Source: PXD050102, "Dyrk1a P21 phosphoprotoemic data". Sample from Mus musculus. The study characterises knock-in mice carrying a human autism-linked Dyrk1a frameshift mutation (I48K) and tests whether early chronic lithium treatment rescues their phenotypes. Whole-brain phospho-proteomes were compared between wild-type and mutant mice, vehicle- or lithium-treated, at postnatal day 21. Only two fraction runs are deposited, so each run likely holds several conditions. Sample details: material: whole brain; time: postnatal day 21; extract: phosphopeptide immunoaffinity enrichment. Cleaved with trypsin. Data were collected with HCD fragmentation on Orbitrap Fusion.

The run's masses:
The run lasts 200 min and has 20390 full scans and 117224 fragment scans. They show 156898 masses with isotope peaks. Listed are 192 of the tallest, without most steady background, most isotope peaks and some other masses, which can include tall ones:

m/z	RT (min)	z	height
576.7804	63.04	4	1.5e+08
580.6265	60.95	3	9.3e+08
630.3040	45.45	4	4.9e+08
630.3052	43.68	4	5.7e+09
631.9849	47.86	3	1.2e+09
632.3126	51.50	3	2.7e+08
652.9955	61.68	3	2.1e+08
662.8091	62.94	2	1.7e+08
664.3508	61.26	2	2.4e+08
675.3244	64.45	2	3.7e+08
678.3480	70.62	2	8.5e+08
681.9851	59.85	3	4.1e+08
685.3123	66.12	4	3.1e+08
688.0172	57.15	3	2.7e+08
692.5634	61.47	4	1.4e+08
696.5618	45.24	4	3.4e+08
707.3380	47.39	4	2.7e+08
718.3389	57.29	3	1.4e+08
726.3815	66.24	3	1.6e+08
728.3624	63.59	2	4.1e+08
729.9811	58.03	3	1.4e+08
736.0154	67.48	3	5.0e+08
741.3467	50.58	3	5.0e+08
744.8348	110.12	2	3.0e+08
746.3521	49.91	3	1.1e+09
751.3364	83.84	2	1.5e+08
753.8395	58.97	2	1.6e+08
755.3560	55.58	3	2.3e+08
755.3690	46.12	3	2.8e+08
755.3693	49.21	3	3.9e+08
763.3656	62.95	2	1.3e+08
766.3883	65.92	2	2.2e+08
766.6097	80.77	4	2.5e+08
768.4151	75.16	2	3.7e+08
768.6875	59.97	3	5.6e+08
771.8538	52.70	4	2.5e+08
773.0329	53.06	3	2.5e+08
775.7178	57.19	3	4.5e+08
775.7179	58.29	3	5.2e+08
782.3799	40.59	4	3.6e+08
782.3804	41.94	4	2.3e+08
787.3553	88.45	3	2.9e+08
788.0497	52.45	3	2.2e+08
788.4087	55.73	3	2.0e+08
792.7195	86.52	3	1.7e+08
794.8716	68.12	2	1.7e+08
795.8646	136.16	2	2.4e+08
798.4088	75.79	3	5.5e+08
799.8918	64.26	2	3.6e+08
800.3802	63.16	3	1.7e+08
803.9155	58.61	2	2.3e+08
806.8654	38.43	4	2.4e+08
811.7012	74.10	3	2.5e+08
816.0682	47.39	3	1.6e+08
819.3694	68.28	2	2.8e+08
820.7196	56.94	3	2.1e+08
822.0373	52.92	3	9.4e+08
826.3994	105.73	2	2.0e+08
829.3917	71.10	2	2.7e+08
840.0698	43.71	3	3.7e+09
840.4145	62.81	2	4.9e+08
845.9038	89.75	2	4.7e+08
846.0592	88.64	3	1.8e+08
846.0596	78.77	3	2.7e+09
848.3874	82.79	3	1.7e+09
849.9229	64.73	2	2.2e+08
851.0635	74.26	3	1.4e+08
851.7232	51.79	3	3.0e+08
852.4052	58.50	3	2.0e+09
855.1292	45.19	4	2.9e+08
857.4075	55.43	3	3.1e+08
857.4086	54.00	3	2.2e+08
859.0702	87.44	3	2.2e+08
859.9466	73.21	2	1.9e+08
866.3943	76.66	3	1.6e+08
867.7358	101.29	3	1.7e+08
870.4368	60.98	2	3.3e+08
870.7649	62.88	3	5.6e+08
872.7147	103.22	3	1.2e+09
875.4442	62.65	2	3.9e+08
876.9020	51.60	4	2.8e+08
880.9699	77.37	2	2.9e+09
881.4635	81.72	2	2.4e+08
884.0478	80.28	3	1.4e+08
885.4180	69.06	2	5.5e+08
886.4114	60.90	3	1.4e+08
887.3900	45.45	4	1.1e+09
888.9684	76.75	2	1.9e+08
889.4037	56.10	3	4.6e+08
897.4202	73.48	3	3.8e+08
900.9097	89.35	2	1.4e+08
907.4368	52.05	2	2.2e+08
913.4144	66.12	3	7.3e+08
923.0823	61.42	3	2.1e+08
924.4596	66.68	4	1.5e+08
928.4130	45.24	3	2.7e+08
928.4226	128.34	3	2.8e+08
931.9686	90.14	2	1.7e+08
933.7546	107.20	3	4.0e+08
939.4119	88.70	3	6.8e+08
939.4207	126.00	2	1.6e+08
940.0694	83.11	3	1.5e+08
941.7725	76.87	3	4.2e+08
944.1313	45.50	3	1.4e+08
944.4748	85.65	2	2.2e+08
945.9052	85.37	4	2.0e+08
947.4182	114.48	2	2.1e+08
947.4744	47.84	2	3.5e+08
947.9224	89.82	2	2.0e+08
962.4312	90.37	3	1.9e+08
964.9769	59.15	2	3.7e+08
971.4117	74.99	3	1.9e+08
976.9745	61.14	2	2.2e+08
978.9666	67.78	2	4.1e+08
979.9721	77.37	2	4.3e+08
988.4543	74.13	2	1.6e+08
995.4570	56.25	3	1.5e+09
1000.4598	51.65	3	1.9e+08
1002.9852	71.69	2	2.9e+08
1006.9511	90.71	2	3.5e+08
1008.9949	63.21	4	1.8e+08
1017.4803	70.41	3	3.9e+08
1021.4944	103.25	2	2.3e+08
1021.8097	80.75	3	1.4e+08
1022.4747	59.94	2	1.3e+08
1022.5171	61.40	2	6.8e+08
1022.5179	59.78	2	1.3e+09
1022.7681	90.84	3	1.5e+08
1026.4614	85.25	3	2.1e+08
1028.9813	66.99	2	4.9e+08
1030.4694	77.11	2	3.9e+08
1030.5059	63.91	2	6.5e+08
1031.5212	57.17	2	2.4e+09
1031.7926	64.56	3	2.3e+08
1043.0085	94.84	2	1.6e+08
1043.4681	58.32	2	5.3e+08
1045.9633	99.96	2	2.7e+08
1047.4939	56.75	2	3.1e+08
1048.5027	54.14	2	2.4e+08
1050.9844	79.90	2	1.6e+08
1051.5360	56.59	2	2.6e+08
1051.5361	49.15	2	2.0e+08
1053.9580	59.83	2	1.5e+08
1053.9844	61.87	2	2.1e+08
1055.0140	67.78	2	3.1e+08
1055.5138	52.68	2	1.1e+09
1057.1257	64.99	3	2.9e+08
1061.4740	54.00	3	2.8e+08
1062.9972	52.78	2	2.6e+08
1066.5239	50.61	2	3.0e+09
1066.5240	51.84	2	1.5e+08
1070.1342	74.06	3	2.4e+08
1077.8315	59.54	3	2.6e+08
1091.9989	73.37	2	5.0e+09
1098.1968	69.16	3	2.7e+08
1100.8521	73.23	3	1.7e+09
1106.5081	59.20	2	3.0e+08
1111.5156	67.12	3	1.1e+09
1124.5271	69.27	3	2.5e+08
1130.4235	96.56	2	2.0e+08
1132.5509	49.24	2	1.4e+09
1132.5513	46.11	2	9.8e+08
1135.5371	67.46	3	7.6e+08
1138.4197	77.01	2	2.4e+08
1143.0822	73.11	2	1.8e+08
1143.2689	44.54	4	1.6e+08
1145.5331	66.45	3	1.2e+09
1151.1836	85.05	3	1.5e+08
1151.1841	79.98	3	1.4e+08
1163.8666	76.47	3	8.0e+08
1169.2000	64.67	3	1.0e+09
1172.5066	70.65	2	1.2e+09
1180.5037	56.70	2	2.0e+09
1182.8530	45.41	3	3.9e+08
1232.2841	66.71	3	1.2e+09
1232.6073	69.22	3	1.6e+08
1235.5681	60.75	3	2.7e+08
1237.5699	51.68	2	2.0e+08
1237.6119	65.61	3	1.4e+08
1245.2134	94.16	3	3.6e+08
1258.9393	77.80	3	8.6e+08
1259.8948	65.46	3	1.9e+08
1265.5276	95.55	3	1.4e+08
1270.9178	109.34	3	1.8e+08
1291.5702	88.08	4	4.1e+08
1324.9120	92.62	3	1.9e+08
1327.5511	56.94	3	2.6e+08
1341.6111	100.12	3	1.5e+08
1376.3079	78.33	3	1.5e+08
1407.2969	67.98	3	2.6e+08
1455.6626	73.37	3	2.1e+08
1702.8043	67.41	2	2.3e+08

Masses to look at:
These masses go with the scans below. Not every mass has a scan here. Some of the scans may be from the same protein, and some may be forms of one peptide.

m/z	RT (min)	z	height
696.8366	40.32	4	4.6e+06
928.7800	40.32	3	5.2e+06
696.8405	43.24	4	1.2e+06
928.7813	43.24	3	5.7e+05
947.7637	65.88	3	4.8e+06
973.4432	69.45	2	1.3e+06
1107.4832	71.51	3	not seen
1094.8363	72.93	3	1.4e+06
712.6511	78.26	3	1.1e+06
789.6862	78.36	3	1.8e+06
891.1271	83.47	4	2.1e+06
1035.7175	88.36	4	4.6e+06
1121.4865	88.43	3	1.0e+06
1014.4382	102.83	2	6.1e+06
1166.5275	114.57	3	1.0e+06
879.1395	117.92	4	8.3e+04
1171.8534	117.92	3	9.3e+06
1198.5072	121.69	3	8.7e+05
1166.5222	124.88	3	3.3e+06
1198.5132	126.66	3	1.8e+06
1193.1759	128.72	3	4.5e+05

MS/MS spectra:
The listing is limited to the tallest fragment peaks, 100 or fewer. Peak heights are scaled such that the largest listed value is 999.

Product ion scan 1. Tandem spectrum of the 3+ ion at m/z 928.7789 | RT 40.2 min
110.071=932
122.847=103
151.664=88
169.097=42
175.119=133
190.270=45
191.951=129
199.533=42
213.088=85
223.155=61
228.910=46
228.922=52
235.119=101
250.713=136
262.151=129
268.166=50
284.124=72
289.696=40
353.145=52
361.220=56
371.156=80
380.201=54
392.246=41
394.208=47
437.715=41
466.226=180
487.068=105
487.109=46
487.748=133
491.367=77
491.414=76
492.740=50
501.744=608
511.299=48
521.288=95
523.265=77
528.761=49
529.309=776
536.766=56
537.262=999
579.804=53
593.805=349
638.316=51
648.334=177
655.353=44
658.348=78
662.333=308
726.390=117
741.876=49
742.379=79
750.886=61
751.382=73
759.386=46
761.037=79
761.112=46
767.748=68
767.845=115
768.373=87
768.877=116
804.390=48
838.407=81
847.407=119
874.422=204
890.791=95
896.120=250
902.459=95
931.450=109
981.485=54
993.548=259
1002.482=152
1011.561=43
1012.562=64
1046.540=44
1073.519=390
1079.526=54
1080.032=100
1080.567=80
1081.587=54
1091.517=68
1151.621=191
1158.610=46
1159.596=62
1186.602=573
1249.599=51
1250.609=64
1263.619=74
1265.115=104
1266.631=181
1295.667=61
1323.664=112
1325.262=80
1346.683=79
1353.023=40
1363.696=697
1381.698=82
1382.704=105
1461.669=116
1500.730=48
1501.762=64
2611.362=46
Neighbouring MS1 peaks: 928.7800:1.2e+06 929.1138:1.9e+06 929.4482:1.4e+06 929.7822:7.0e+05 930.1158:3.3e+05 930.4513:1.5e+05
Peptide call: (tmtpro)-SEHTN(deam)GAALHPDASPAVAGS(ph)PAVSR
Chance of being right: 0.90
Next best: none
Protein: Junctophilin-3 (Jph3, Q9ET77)
Assignments:
immonium H	110.071
int(PA)	169.097
y1	175.119
int(PD)	213.088
int(HP)	235.119
y2	262.151
int(PAV)	268.166
int(PDA)	284.124
y3	361.220
int(PDAS)	371.156
b4 2+	380.201
b1	392.246
b5 2+	437.715
b6 2+	466.226
b7-H2O 2+	492.740
b7 2+	501.744
y5-H2O	511.299
b2	521.288
y5	529.309
b8 2+	537.262
b9 2+	593.805
y7-H3PO4	655.353
b3	658.348
b10 2+	662.333
y8-H3PO4	726.390
y16-H3PO4 2+	750.886
y16-H3PO4 2+ 13C	751.382
b12 2+	768.373
b12 2+ 13C	768.877
b14-H2O 2+	838.407
b14 2+	847.407
b5	874.422
parent-H3PO4 3+	896.120
b6	931.450
y11-H3PO4	993.548
b7	1002.482
b8	1073.519
b20-H3PO4 2+	1079.526
b20-H3PO4 2+ 13C	1080.032
y11	1091.517
y13-H3PO4	1151.621
a9	1158.610
b9	1186.602
y13	1249.599
y13 13C	1250.609
a10	1295.667
b10	1323.664
y15-H3PO4	1363.696
y15	1461.669

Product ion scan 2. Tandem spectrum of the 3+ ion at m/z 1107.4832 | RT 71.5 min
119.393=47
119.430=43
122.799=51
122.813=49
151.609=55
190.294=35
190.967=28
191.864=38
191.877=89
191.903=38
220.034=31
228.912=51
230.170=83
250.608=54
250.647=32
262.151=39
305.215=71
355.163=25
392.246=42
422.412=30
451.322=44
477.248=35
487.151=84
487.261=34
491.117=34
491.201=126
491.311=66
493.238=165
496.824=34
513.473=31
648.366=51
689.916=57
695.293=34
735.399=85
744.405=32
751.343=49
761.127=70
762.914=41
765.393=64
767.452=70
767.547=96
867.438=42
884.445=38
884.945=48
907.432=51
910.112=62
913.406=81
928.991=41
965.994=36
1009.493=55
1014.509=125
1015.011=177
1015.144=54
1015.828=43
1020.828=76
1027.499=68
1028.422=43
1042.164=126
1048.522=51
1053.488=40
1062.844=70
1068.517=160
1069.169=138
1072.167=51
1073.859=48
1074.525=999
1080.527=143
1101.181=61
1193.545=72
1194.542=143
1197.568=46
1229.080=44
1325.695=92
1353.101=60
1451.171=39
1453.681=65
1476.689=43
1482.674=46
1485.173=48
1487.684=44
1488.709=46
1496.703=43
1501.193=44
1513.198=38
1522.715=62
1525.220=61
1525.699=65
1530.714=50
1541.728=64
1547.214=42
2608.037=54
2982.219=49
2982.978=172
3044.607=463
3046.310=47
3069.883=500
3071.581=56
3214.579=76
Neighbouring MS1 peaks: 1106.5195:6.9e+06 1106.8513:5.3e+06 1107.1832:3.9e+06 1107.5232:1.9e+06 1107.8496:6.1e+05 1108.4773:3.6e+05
Peptide call: (tmtpro)-SVS(ph)K(tmtpro)ESVASM(ox)GADS(ph)GDDFASDGSSSR
Chance of being right: 0.55
Next best: (tmtpro)-SVSK(tmtpro)ES(ph)VASM(ox)GADS(ph)GDDFASDGSSSR - 0.25; (tmtpro)-SVS(ph)K(tmtpro)ESVAS(ph)M(ox)GADSGDDFASDGSSSR - 0.05
The fragments leave the site open.
Protein: Golgin subfamily A member 1 (Golga1, Q9CW79)
Assignments (top candidate):
y2	262.151
cleaved tag	305.215
b1	392.246
b2	491.311
y5	493.238
b4-H3PO4 2+	496.824
b8-H3PO4 2+	689.916
y7	695.293
b11 2+	884.445
b11 2+ 13C	884.945
y9	913.406
y10	1028.422
b18-H3PO4 2+	1229.080

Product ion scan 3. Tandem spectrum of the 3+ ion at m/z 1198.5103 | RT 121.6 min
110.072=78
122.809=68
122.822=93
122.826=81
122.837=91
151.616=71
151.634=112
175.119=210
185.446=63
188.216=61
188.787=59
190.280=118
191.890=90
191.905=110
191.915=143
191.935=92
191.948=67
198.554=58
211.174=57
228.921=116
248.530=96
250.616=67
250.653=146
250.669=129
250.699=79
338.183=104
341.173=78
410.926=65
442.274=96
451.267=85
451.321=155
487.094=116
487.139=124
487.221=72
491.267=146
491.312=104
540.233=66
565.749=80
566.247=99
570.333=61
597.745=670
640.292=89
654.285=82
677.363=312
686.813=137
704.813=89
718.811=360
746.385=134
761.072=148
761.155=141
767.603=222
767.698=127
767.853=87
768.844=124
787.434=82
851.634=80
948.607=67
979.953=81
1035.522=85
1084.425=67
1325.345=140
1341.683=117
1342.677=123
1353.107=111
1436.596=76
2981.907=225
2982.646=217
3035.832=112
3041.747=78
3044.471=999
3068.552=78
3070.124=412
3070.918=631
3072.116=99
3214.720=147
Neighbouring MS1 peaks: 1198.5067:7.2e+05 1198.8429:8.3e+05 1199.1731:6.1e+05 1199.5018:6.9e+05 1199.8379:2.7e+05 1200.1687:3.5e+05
Peptide call: (tmtpro)-HQM(ox)SC(cam)DDIEVLS(ph)TGT(ph)PLQQES(ph)PELYR
Chance of being right: 0.45
Next best: (tmtpro)-HQM(ox)SC(cam)DDIEVLST(ph)GT(ph)PLQQES(ph)PELYR - 0.25; (tmtpro)-HQM(ox)SC(cam)DDIEVLS(ph)T(ph)GTPLQQES(ph)PELYR - 0.15
The fragments leave the site open.
Protein: Junctophilin-3 (Jph3, Q9ET77)
Assignments (top candidate):
immonium H	110.072
y1	175.119
y2	338.183
b1	442.274
y3	451.267
b6 2+	540.233
b2	570.333
b7 2+	597.745
b8 2+	654.285
y5	677.363
b9 2+	718.811
y6-H3PO4	746.385
y11-H3PO4	1341.683
y11-H3PO4 13C	1342.677

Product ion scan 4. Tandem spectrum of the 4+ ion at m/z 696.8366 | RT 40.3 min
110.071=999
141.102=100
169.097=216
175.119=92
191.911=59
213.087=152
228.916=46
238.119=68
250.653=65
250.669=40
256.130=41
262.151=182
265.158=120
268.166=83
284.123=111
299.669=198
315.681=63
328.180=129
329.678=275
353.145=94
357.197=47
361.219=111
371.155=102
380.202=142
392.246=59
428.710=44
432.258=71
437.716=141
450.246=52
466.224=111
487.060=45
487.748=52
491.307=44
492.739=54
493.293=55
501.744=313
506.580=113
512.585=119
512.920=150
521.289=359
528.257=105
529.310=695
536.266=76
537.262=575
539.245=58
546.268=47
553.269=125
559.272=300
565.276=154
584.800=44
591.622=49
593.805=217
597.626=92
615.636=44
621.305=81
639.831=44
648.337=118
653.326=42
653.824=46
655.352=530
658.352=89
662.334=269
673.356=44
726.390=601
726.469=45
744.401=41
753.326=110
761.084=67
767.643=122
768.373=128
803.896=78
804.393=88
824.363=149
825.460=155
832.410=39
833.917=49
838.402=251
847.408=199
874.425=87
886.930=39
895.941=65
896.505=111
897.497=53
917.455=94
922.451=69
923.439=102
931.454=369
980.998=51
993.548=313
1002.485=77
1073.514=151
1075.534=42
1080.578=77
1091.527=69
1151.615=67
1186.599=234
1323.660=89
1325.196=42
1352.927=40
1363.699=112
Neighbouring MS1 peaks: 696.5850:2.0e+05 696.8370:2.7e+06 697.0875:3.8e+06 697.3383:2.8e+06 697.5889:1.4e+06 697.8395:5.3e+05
The same neutral mass as scan 1, in a different charge state and at about the same time. The peaks in common include scan 1's b10 2+, b12 2+, b14 2+, y1, y2, y3, y5 and y11.
Peptide call: (tmtpro)-SEHTN(deam)GAALHPDASPAVAGS(ph)PAVSR
Chance of being right: 0.90
Next best: none
Protein: Junctophilin-3 (Jph3, Q9ET77)
Assignments:
immonium H	110.071
int(PA-CO)	141.102
int(PA)	169.097
y1	175.119
int(PD)	213.087
int(ASP-H2O)	238.119
int(ASP)	256.130
y2	262.151
y5 2+	265.158
int(PAV)	268.166
int(PDA)	284.123
y6-H3PO4 2+	299.669
y7-H3PO4 2+	328.180
b3 2+	329.678
y3	361.219
int(PDAS)	371.155
b4 2+	380.202
b1	392.246
b5-H2O 2+	428.710
y4	432.258
b5 2+	437.716
b6 2+	466.224
b7-H2O 2+	492.739
a2	493.293
b7 2+	501.744
b12 3+	512.585
b12 3+ 13C	512.920
b2	521.289
b8-H2O 2+	528.257
y5	529.310
b13 3+	536.266
b8 2+	537.262
int(PDASPA)	539.245
y11 2+	546.268
b14 3+	565.276
b9-H2O 2+	584.800
b9 2+	593.805
b15 3+	597.626
b16 3+	621.305
b10-H2O 2+	653.326
b10-NH3 2+	653.824
y7-H3PO4	655.352
b3	658.352
b10 2+	662.334
y8-H3PO4	726.390
y7	753.326
b12 2+	768.373
b13 2+	803.896
b13 2+ 13C	804.393
y8	824.363
y9-H3PO4	825.460
b14-H2O 2+	838.402
b14 2+	847.408
b5	874.425
b15-H2O 2+	886.930
b15 2+	895.941
y10-H3PO4	896.505
b16-H2O 2+	922.451
y9	923.439
b6	931.454
b17 2+	980.998
y11-H3PO4	993.548
b7	1002.485
b8	1073.514
y12-H3PO4	1080.578
y11	1091.527
y13-H3PO4	1151.615
b9	1186.599
b10	1323.660
y15-H3PO4	1363.699

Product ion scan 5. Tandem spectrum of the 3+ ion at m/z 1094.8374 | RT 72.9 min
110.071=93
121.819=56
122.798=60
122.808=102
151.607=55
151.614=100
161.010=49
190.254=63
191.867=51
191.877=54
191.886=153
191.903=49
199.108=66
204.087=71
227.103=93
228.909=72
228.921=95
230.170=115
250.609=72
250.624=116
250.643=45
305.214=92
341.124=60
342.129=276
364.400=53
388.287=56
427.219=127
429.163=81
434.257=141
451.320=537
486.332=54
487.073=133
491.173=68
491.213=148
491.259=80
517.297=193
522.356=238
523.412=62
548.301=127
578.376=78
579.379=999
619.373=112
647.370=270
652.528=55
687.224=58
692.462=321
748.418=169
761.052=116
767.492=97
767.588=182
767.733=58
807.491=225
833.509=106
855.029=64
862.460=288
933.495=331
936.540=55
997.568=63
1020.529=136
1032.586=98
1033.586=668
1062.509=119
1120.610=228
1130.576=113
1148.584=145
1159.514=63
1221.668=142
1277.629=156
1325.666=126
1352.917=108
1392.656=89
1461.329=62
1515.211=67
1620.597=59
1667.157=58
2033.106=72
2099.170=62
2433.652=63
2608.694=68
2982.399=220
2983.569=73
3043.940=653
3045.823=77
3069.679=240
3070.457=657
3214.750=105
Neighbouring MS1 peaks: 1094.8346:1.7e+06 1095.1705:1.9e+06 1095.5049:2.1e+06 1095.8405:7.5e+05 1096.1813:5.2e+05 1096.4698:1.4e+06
Peptide call: (tmtpro)-ENVTNASQEDS(ph)DTGNDTSPEDIGAK(tmtpro)
Chance of being right: 0.55
Next best: (tmtpro)-ENVTNASQEDSDT(ph)GNDTSPEDIGAK(tmtpro) - 0.40
The fragments leave the site open.
Protein: Zinc finger and BTB domain-containing protein 11 (Zbtb11, G5E8B9)
Assignments (top candidate):
int(PE-CO)	199.108
int(PE)	227.103
cleaved tag	305.214
int(PED)	342.129
int(SPED)	429.163
b1	434.257
y1	451.320
y7 2+	517.297
y2	522.356
b2	548.301
y3	579.379
a3	619.373
b3	647.370
y4	692.462
b4	748.418
y5	807.491
b5	862.460
b6	933.495
y6	936.540
b7	1020.529
y7	1033.586
y8	1120.610
b8-H2O	1130.576
b8	1148.584
y9	1221.668
b9	1277.629
b10	1392.656

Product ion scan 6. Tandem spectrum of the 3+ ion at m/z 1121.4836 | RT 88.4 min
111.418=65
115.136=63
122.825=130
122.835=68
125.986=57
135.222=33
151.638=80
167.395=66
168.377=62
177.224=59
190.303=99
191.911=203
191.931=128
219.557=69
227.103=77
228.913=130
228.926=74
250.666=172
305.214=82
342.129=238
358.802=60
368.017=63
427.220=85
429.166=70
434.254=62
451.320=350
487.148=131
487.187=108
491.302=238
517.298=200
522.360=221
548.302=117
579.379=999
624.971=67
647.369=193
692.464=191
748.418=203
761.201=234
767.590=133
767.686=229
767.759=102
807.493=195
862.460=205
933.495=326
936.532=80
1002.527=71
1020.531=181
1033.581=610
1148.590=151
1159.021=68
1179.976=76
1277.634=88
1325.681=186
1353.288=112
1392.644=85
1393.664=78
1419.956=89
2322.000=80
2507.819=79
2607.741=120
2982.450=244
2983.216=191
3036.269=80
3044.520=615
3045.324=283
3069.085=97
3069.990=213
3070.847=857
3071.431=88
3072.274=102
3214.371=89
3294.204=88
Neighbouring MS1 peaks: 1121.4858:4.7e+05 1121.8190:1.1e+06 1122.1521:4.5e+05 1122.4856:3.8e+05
Peptide call: (tmtpro)-ENVTNASQEDS(ph)DTGNDTS(ph)PEDIGAK(tmtpro)
Chance of being right: 0.30
Next best: (tmtpro)-ENVTNASQEDSDTGNDT(ph)S(ph)PEDIGAK(tmtpro) - 0.25; (tmtpro)-ENVTNASQEDSDT(ph)GNDTS(ph)PEDIGAK(tmtpro) - 0.20; (tmtpro)-ENVTNASQEDS(ph)DT(ph)GNDTSPEDIGAK(tmtpro) - 0.10
The fragments leave the site open.
Protein: Zinc finger and BTB domain-containing protein 11 (Zbtb11, G5E8B9)
Assignments (top candidate):
cleaved tag	305.214
int(PED)	342.129
b1	434.254
y1	451.320
y7 2+	517.298
y2	522.360
b2	548.302
y3	579.379
b3	647.369
y4	692.464
b4	748.418
y5	807.493
b5	862.460
b6	933.495
y6	936.532
b7-H2O	1002.527
b7	1020.531
y7	1033.581
b8	1148.590
b9	1277.634
b10	1392.644

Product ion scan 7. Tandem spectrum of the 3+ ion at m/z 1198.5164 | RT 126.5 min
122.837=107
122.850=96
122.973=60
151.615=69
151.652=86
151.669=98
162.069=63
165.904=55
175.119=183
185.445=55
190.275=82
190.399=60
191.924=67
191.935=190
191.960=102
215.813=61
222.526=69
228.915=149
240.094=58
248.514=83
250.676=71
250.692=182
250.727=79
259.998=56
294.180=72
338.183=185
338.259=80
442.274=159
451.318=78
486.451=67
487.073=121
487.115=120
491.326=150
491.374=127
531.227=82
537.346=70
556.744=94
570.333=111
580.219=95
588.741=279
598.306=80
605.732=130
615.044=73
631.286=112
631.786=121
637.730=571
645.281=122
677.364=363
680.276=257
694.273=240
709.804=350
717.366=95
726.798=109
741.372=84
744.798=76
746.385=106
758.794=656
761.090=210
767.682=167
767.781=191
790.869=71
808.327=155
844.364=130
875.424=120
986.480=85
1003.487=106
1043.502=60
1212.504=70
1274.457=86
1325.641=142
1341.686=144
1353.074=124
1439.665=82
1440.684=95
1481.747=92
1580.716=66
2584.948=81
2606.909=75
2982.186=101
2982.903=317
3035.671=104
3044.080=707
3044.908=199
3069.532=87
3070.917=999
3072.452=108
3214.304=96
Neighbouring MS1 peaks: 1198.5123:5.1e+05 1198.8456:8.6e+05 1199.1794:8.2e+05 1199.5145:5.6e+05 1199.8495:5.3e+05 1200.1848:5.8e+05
Peptide call: (tmtpro)-HQM(ox)S(ph)C(cam)DDIEVLSTGT(ph)PLQQES(ph)PELYR
Chance of being right: 0.55
Next best: (tmtpro)-HQM(ox)S(ph)C(cam)DDIEVLS(ph)TGTPLQQES(ph)PELYR - 0.25; (tmtpro)-HQM(ox)S(ph)C(cam)DDIEVLST(ph)GTPLQQES(ph)PELYR - 0.20
The fragments leave the site open.
Protein: Junctophilin-3 (Jph3, Q9ET77)
Assignments (top candidate):
y1	175.119
y2	338.183
b1	442.274
b6-H3PO4 2+	531.227
b2	570.333
b6 2+	580.219
b7-H3PO4 2+	588.741
b7 2+	637.730
b8-H3PO4 2+	645.281
y5	677.364
b8 2+	694.273
b9-H3PO4 2+	709.804
b3	717.366
y6-H3PO4	746.385
b9 2+	758.794
b10 2+	808.327
y6	844.364
y7-H3PO4	875.424
y8-H3PO4	1003.487
y9-NH3	1212.504
b7	1274.457
y11-H3PO4	1341.686
y11	1439.665

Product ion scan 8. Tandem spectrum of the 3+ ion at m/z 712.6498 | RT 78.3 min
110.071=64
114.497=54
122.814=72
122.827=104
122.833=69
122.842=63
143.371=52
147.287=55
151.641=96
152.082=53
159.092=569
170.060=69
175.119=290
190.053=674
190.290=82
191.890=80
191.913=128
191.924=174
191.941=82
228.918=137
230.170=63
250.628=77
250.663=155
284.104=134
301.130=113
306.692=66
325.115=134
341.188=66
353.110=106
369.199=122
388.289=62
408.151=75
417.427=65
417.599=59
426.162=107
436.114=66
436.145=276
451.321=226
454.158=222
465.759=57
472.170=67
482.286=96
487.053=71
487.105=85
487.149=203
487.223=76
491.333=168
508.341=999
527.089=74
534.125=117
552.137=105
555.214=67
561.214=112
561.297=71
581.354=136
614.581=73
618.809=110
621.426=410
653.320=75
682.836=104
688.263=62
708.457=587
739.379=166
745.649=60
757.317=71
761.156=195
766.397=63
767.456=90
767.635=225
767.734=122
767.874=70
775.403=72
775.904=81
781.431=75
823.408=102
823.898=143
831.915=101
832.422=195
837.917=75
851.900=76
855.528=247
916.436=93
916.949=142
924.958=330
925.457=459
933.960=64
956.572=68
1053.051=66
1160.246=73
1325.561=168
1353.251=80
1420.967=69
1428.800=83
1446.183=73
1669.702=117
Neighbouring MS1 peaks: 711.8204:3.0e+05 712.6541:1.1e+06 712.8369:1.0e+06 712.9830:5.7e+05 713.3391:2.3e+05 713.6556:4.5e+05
Peptide call: (ac)-M(ox)WNALQDRDS(ph)AEVLGHR
Chance of being right: 0.99
Next best: none
Protein: Glutamate carboxypeptidase 2 (Folh1, O35409)
Assignments:
immonium H	110.071
immonium W	159.092
y1	175.119
b1	190.053
y3	369.199
b3-H2O	472.170
y4	482.286
b4	561.214
y10-H3PO4 2+	561.297
y5	581.354
y11-H3PO4 2+	618.809
y12-H3PO4 2+	682.836
y13-H3PO4 2+	739.379
y7	781.431
y14 2+	823.898
y15-H3PO4 2+	831.915
y15-H3PO4 2+ 13C	832.422
y16-H3PO4 2+	924.958
y16-H3PO4 2+ 13C	925.457

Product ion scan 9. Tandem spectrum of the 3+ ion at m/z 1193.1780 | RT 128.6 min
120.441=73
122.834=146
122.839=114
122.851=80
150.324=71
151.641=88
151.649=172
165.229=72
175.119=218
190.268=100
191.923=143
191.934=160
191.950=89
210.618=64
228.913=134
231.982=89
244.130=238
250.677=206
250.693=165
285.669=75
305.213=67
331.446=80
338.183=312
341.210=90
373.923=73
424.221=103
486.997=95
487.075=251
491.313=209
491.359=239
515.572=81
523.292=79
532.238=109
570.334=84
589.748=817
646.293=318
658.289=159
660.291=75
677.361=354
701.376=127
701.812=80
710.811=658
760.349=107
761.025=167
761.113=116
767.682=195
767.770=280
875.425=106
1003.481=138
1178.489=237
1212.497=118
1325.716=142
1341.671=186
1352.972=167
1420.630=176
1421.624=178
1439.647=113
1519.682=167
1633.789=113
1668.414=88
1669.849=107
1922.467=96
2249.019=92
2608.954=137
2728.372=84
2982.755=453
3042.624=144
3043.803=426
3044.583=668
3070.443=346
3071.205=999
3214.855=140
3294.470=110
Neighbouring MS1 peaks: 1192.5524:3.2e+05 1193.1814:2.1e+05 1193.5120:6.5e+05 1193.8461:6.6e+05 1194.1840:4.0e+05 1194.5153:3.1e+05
Peptide call: (tmtpro)-HQMSC(cam)DDIEVLS(ph)TGT(ph)PLQQES(ph)PELYR
Chance of being right: 0.45
Next best: (tmtpro)-HQMSC(cam)DDIEVLST(ph)GT(ph)PLQQES(ph)PELYR - 0.40; (tmtpro)-HQMSC(cam)DDIEVLS(ph)T(ph)GTPLQQES(ph)PELYR - 0.15
The fragments leave the site open.
Protein: Junctophilin-3 (Jph3, Q9ET77)
Assignments (top candidate):
y1	175.119
b2 2+	285.669
cleaved tag	305.213
y2	338.183
b6 2+	532.238
b2	570.334
b7 2+	589.748
b8 2+	646.293
y5	677.361
b3	701.376
b9-H2O 2+	701.812
b9 2+	710.811
b10 2+	760.349
y7-H3PO4	875.425
y8-H3PO4	1003.481
b7	1178.489
y9-NH3	1212.497
y11-H3PO4	1341.671
b9	1420.630
b9 13C	1421.624
y11	1439.647
b10	1519.682

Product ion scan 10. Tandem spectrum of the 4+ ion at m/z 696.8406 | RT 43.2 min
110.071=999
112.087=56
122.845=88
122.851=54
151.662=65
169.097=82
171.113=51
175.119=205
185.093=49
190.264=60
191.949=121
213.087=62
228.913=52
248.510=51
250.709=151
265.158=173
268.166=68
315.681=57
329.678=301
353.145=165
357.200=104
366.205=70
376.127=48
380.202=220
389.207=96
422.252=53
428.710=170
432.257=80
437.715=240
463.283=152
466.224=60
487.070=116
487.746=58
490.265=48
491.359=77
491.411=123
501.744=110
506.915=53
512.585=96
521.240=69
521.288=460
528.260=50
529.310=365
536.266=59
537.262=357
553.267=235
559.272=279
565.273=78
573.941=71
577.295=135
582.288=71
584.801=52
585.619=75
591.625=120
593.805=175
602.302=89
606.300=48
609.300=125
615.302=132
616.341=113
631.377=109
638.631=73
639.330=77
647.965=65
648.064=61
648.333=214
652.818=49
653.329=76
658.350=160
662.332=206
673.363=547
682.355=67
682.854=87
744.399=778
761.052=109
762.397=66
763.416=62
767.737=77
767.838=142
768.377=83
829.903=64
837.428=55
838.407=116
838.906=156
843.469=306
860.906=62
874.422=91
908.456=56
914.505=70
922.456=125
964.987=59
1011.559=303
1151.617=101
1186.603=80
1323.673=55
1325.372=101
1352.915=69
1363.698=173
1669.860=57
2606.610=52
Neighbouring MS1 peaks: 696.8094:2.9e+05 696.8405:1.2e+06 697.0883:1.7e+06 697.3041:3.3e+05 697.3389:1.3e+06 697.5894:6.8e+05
The same precursor as scan 4, but 3 min later. A modification may sit on another residue here, which would move the fragments between the two sites. The peaks in common include scan 4's b10 2+, b12 2+, b12 3+, b13 3+, y1, y4, y5 and y5 2+.
Peptide call: (tmtpro)-SEHTN(deam)GAALHPDAS(ph)PAVAGSPAVSR
Chance of being right: 0.90
Next best: none
Protein: Junctophilin-3 (Jph3, Q9ET77)
Assignments:
immonium H	110.071
immonium R-NH3	112.087
int(PA)	169.097
int(AV)	171.113
y1	175.119
int(SP)	185.093
int(PD)	213.087
y5 2+	265.158
int(PAV)	268.166
b3 2+	329.678
b4 2+	380.202
b5-H2O 2+	428.710
y4	432.257
b5 2+	437.715
b6 2+	466.224
b7 2+	501.744
b12 3+	512.585
b2	521.288
b8-H2O 2+	528.260
y5	529.310
b13 3+	536.266
b8 2+	537.262
b9-H2O 2+	584.801
b9 2+	593.805
y6	616.341
b16 3+	647.965
b10-H2O 2+	653.329
b3	658.350
b10 2+	662.332
y7	673.363
y15-H3PO4 2+	682.355
y15-H3PO4 2+ 13C	682.854
y8	744.399
b12 2+	768.377
b14-H3PO4 2+	838.407
b14-H3PO4 2+ 13C	838.906
y9	843.469
b5	874.422
y10	914.505
b16-H3PO4 2+	922.456
y11	1011.559
y13-H3PO4	1151.617
b9	1186.603
b10	1323.673
y15-H3PO4	1363.698

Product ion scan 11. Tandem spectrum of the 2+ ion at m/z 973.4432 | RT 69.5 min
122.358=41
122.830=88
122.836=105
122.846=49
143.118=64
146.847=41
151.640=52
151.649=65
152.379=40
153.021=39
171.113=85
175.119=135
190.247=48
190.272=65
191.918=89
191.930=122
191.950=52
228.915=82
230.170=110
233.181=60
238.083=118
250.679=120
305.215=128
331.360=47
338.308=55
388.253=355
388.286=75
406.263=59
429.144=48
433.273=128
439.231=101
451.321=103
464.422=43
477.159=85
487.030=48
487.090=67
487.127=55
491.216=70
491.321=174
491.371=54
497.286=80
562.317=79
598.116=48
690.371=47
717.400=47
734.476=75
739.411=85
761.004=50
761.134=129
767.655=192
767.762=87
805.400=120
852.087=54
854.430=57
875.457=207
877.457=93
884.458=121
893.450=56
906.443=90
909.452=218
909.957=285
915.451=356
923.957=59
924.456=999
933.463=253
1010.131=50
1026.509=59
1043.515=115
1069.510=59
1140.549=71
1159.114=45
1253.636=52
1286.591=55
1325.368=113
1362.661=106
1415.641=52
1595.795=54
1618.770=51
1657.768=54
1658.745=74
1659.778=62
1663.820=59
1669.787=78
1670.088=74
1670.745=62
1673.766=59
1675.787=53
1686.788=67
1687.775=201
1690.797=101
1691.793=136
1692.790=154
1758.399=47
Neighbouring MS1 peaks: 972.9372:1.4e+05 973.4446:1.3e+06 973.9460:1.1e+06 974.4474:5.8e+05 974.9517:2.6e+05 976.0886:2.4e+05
Peptide call: (tmtpro)-QEQDTYALSS(ph)YTR
Chance of being right: 0.65
Next best: (tmtpro)-QEQDTYALS(ph)SYTR - 0.30
The fragments leave the site open.
Protein: Acetyl-CoA acetyltransferase, mitochondrial (Acat1, Q8QZT1)
Assignments (top candidate):
y1	175.119
cleaved tag	305.215
b1	433.273
y3	439.231
b2	562.317
b3	690.371
b4	805.400
b5	906.443
parent-H3PO4 2+	924.456
y9-H3PO4	1043.515
b6	1069.510
b7	1140.549
b8	1253.636
y11-H3PO4	1286.591
y12-H3PO4	1415.641
b11	1670.745

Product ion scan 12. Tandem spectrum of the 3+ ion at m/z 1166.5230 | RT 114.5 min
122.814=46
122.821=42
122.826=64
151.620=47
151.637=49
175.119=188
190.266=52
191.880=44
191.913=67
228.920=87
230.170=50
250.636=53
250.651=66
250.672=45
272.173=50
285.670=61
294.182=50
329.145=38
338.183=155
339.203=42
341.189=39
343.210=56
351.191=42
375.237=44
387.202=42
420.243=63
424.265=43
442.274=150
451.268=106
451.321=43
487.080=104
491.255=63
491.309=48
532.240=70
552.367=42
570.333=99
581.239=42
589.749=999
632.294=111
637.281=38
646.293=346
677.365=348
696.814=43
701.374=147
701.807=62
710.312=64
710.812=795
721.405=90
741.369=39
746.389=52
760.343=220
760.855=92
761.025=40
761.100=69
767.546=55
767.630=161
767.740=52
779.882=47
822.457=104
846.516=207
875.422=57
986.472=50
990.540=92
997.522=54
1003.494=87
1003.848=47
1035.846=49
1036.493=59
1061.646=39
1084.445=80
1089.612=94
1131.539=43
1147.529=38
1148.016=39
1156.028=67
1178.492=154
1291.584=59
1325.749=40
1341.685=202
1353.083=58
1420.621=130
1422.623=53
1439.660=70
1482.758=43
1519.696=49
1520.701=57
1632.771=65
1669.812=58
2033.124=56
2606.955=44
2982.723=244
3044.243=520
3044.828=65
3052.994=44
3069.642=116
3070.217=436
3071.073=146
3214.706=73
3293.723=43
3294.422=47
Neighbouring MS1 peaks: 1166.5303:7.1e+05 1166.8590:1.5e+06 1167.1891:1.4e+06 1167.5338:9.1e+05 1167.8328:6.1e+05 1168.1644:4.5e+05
Peptide call: (tmtpro)-HQMSC(cam)DDIEVLSTGT(ph)PLQQES(ph)PELYR
Chance of being right: 0.55
Next best: (tmtpro)-HQMSC(cam)DDIEVLS(ph)TGTPLQQES(ph)PELYR - 0.20; (tmtpro)-HQMSC(cam)DDIEVLST(ph)GTPLQQES(ph)PELYR - 0.20
The fragments leave the site open.
Protein: Junctophilin-3 (Jph3, Q9ET77)
Assignments (top candidate):
y1	175.119
b2 2+	285.670
y2	338.183
int(PLQ)	339.203
b3 2+	351.191
b1	442.274
y3	451.268
b6 2+	532.240
b2	570.333
b7-NH3 2+	581.239
b7 2+	589.749
b8-H2O 2+	637.281
b8 2+	646.293
y5	677.365
b3	701.374
b9-H2O 2+	701.807
b9 2+	710.812
y6-H3PO4	746.389
b10 2+	760.343
y7-H3PO4	875.422
y8-H3PO4	1003.494
y8-NH3	1084.445
y9-H3PO4	1131.539
b7	1178.492
b8	1291.584
y11-H3PO4	1341.685
b9	1420.621
y11-NH3	1422.623
y11	1439.660
b10	1519.696
b10 13C	1520.701
b11	1632.771

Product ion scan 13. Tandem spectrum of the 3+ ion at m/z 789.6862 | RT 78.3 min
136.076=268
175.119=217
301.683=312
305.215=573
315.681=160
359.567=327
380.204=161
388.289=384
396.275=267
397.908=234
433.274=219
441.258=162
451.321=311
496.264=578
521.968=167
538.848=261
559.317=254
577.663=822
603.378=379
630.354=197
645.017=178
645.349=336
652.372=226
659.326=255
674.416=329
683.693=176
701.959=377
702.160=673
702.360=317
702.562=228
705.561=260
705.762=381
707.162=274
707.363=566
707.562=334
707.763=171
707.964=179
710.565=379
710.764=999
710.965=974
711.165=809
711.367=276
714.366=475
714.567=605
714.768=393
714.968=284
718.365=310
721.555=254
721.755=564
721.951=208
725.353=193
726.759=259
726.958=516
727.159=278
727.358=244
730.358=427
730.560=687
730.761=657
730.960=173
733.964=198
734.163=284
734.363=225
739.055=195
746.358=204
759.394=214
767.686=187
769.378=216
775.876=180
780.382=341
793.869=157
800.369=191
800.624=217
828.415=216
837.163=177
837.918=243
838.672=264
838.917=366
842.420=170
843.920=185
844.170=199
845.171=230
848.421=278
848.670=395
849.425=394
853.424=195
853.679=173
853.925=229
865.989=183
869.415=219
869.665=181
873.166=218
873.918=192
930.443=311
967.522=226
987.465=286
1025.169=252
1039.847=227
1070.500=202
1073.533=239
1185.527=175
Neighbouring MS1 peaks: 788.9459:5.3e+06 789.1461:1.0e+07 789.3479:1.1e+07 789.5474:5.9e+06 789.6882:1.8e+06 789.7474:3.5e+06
Peptide call: (tmtpro)-LANALS(ph)EDT(ph)GPSSYPSHR picked at isotope +1
Chance of being right: 0.90
Next best: none
Protein: Chemerin-like receptor 1 (Cmklr1, P97468)
Assignments:
immonium Y	136.076
y1	175.119
cleaved tag	305.215
y4	496.264
b3	603.378
y5	659.326
b4	674.416
y6	746.358
y8	930.443
y9	987.465
y10-H3PO4	1070.500
y11-H3PO4	1185.527

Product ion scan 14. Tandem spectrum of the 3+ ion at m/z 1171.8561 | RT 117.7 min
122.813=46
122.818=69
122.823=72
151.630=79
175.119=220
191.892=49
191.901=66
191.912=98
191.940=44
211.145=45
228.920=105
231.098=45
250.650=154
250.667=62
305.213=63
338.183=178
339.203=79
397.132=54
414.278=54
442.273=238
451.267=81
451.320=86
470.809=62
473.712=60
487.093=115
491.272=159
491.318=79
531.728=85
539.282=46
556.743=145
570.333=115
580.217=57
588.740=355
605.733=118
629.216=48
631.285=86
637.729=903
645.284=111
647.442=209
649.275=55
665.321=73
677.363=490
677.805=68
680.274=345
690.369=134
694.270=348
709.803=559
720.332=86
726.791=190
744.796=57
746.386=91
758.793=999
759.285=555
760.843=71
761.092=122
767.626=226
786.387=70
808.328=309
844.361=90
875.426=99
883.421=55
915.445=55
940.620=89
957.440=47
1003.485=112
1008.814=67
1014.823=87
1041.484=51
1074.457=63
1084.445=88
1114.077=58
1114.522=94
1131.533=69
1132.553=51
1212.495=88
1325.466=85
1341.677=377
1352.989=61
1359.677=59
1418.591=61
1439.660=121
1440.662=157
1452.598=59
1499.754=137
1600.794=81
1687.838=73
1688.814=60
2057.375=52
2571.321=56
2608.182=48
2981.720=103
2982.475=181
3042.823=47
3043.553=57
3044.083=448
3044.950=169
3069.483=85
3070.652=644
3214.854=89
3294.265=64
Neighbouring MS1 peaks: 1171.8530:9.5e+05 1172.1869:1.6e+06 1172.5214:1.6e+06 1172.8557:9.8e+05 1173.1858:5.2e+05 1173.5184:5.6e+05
Peptide call: (tmtpro)-HQM(ox)S(ph)C(cam)DDIEVLSTGTPLQQES(ph)PELYR
Chance of being right: 0.99
Next best: none
Protein: Junctophilin-3 (Jph3, Q9ET77)
Assignments:
y1	175.119
int(PL)	211.145
cleaved tag	305.213
y2	338.183
int(PLQ)	339.203
a1	414.278
b1	442.273
y3	451.267
b5-H3PO4 2+	473.712
b2	570.333
b6 2+	580.217
b7-H3PO4 2+	588.740
b7-NH3 2+	629.216
b7 2+	637.729
b8-H3PO4 2+	645.284
y5	677.363
b8 2+	694.270
b9-H3PO4 2+	709.803
y11 2+	720.332
y6-H3PO4	746.386
b9 2+	758.793
b4-H3PO4	786.387
b10 2+	808.328
y6	844.361
y7-H3PO4	875.426
y8-H3PO4	1003.485
y8-NH3	1084.445
y9-NH3	1212.495
y11-H3PO4	1341.677
b9-H3PO4	1418.591
y11	1439.660
y11 13C	1440.662
y13-H3PO4	1499.754
y14-H3PO4	1600.794
y15-H3PO4	1687.838

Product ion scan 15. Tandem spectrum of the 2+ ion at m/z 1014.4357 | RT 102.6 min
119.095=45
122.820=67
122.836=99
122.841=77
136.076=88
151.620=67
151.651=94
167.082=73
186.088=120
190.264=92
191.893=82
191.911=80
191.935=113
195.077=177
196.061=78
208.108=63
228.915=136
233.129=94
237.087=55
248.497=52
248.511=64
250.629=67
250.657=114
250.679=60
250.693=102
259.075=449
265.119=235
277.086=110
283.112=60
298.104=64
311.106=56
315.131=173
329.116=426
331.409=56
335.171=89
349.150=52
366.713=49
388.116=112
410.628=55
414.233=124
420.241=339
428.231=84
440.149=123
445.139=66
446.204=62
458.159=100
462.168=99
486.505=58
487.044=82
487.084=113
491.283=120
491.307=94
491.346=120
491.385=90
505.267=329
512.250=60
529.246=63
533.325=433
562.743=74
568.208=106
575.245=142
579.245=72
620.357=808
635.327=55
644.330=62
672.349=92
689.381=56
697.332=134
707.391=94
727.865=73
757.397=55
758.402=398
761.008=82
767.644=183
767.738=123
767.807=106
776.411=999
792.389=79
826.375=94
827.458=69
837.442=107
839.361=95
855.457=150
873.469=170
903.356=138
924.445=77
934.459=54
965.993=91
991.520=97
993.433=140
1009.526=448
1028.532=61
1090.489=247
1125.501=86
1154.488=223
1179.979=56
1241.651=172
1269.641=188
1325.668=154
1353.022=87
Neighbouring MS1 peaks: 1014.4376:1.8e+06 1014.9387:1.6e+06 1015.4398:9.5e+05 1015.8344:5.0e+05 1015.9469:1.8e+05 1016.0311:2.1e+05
Peptide call: (tmtpro)-DLSSS(ph)PPGPYGQEM(ox)Y
Chance of being right: 0.98
Next best: none
Protein: 5'-AMP-activated protein kinase subunit beta-2 (Prkab2, Q6PAM0)
Assignments:
immonium Y	136.076
y2-CH4SO	265.119
y2-H2O	311.106
int(GQE)	315.131
y2	329.116
int(YGQ)	349.150
b1	420.241
y3-H2O	440.149
int(PYGQ)	446.204
y3	458.159
int(GQEM(ox))	462.168
int(PPGPY)	512.250
b2	533.325
y4-H2O	568.208
int(PYGQE)	575.245
y5-CH4SO	579.245
b3	620.357
b4-H2O	689.381
b4	707.391
b5-H3PO4	776.411
y7-CH4SO	839.361
b6-H3PO4	873.469
y7	903.356
y9-CH4SO	993.433
y10-CH4SO	1090.489
y10	1154.488

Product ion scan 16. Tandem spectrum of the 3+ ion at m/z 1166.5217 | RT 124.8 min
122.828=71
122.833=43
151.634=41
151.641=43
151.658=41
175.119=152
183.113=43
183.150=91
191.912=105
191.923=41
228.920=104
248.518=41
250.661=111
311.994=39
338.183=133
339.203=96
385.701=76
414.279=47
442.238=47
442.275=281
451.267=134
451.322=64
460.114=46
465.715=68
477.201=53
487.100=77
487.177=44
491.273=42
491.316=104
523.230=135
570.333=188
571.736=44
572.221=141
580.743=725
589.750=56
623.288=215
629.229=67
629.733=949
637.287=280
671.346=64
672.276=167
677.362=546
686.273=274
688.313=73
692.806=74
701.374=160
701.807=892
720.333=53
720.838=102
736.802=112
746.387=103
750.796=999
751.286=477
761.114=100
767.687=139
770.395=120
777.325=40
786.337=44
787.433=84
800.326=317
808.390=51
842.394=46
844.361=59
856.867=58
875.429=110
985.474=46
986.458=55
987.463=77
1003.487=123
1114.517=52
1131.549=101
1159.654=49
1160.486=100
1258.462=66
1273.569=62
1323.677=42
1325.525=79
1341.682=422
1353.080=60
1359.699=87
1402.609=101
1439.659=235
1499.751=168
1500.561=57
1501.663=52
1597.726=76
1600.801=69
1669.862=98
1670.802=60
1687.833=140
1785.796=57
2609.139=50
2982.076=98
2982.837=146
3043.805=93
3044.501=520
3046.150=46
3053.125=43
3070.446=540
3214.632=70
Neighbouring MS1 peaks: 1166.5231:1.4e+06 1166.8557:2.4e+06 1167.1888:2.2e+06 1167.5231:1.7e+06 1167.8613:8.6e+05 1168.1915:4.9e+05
Compared with scan 14, this peptide measures about 16.00 Da lighter. Recurring here: that scan's b2, y1, y2, y3, y5, y6, y11 and y11 2+. Shifted by that mass, divided by the ion's charge: that scan's b6 2+ to 572.221, b7 2+ to 629.733, b8 2+ to 686.273, b9 2+ to 750.796, b10 2+ to 800.326.
Peptide call: (tmtpro)-HQMS(ph)C(cam)DDIEVLSTGTPLQQES(ph)PELYR
Chance of being right: 0.99
Next best: none
Protein: Junctophilin-3 (Jph3, Q9ET77)
Assignments:
y1	175.119
y2	338.183
int(PLQ)	339.203
b4-H3PO4 2+	385.701
a1	414.279
b1	442.275
y3	451.267
b5-H3PO4 2+	465.715
b6-H3PO4 2+	523.230
b2	570.333
b6 2+	572.221
b7-H3PO4 2+	580.743
b7 2+	629.733
b8-H3PO4 2+	637.287
y11-H3PO4 2+	671.346
y5	677.362
b8 2+	686.273
b3	701.374
b9-H3PO4 2+	701.807
y11 2+	720.333
y6-H3PO4	746.387
b9 2+	750.796
b4-H3PO4	770.395
b10 2+	800.326
y6	844.361
b11 2+	856.867
y7-H3PO4	875.429
y8-H3PO4	1003.487
y9-H3PO4	1131.549
b7-H3PO4	1160.486
b7	1258.462
b8-H3PO4	1273.569
y11-H3PO4	1341.682
b9-H3PO4	1402.609
y11	1439.659
y13-H3PO4	1499.751
b10-H3PO4	1501.663
y13	1597.726
y14-H3PO4	1600.801
y15-H3PO4	1687.833
y15	1785.796

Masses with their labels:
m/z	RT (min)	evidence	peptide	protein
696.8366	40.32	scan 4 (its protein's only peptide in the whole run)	(tmtpro)-SEHTN(deam)GAALHPDASPAVAGS(ph)PAVSR	Jph3 (rests on one peptide)
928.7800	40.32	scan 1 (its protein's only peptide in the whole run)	(tmtpro)-SEHTN(deam)GAALHPDASPAVAGS(ph)PAVSR	Jph3 (rests on one peptide)
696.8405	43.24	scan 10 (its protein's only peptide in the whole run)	(tmtpro)-SEHTN(deam)GAALHPDAS(ph)PAVAGSPAVSR	Jph3 (rests on one peptide)
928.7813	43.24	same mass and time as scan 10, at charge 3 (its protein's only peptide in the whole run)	(tmtpro)-SEHTN(deam)GAALHPDAS(ph)PAVAGSPAVSR	Jph3 (rests on one peptide)
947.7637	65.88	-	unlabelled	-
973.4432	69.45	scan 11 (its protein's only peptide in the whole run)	(tmtpro)-QEQDTYALSS(ph)YTR (site uncertain)	Acat1 (rests on one peptide)
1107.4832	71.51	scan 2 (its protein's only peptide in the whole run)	(tmtpro)-SVS(ph)K(tmtpro)ESVASM(ox)GADS(ph)GDDFASDGSSSR (site uncertain)	Golga1 (rests on one peptide)
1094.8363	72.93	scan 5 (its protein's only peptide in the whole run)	(tmtpro)-ENVTNASQEDS(ph)DTGNDTSPEDIGAK(tmtpro) (site uncertain)	Zbtb11 (rests on one peptide)
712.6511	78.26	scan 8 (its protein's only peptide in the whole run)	(ac)-M(ox)WNALQDRDS(ph)AEVLGHR	Folh1 (rests on one peptide)
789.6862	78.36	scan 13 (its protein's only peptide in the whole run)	(tmtpro)-LANALS(ph)EDT(ph)GPSSYPSHR picked at isotope +1	Cmklr1 (rests on one peptide)
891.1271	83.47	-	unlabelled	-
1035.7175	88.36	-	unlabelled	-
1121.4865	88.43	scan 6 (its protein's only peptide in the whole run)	(tmtpro)-ENVTNASQEDS(ph)DTGNDTS(ph)PEDIGAK(tmtpro) (site uncertain)	Zbtb11 (rests on one peptide)
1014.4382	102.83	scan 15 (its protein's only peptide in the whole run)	(tmtpro)-DLSSS(ph)PPGPYGQEM(ox)Y	Prkab2 (rests on one peptide)
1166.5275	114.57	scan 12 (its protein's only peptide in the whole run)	(tmtpro)-HQMSC(cam)DDIEVLSTGT(ph)PLQQES(ph)PELYR (site uncertain)	Jph3 (rests on one peptide)
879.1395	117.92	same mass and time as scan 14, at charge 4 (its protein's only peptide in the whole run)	(tmtpro)-HQM(ox)S(ph)C(cam)DDIEVLSTGTPLQQES(ph)PELYR	Jph3 (rests on one peptide)
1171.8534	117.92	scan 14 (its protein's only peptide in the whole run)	(tmtpro)-HQM(ox)S(ph)C(cam)DDIEVLSTGTPLQQES(ph)PELYR	Jph3 (rests on one peptide)
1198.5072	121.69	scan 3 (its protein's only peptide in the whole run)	(tmtpro)-HQM(ox)SC(cam)DDIEVLS(ph)TGT(ph)PLQQES(ph)PELYR (site uncertain)	Jph3 (rests on one peptide)
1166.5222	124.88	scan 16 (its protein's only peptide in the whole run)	(tmtpro)-HQMS(ph)C(cam)DDIEVLSTGTPLQQES(ph)PELYR	Jph3 (rests on one peptide)
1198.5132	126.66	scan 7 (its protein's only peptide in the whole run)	(tmtpro)-HQM(ox)S(ph)C(cam)DDIEVLSTGT(ph)PLQQES(ph)PELYR (site uncertain)	Jph3 (rests on one peptide)
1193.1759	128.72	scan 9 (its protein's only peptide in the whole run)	(tmtpro)-HQMSC(cam)DDIEVLS(ph)TGT(ph)PLQQES(ph)PELYR (site uncertain)	Jph3 (rests on one peptide)

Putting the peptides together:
- Scans 1, 3, 4, 7, 9, 10, 12, 14 and 16: 2 peptides of Junctophilin-3 (Jph3, Q9ET77). These scans cover residues 169-193 and 437-462 of its 744 residues.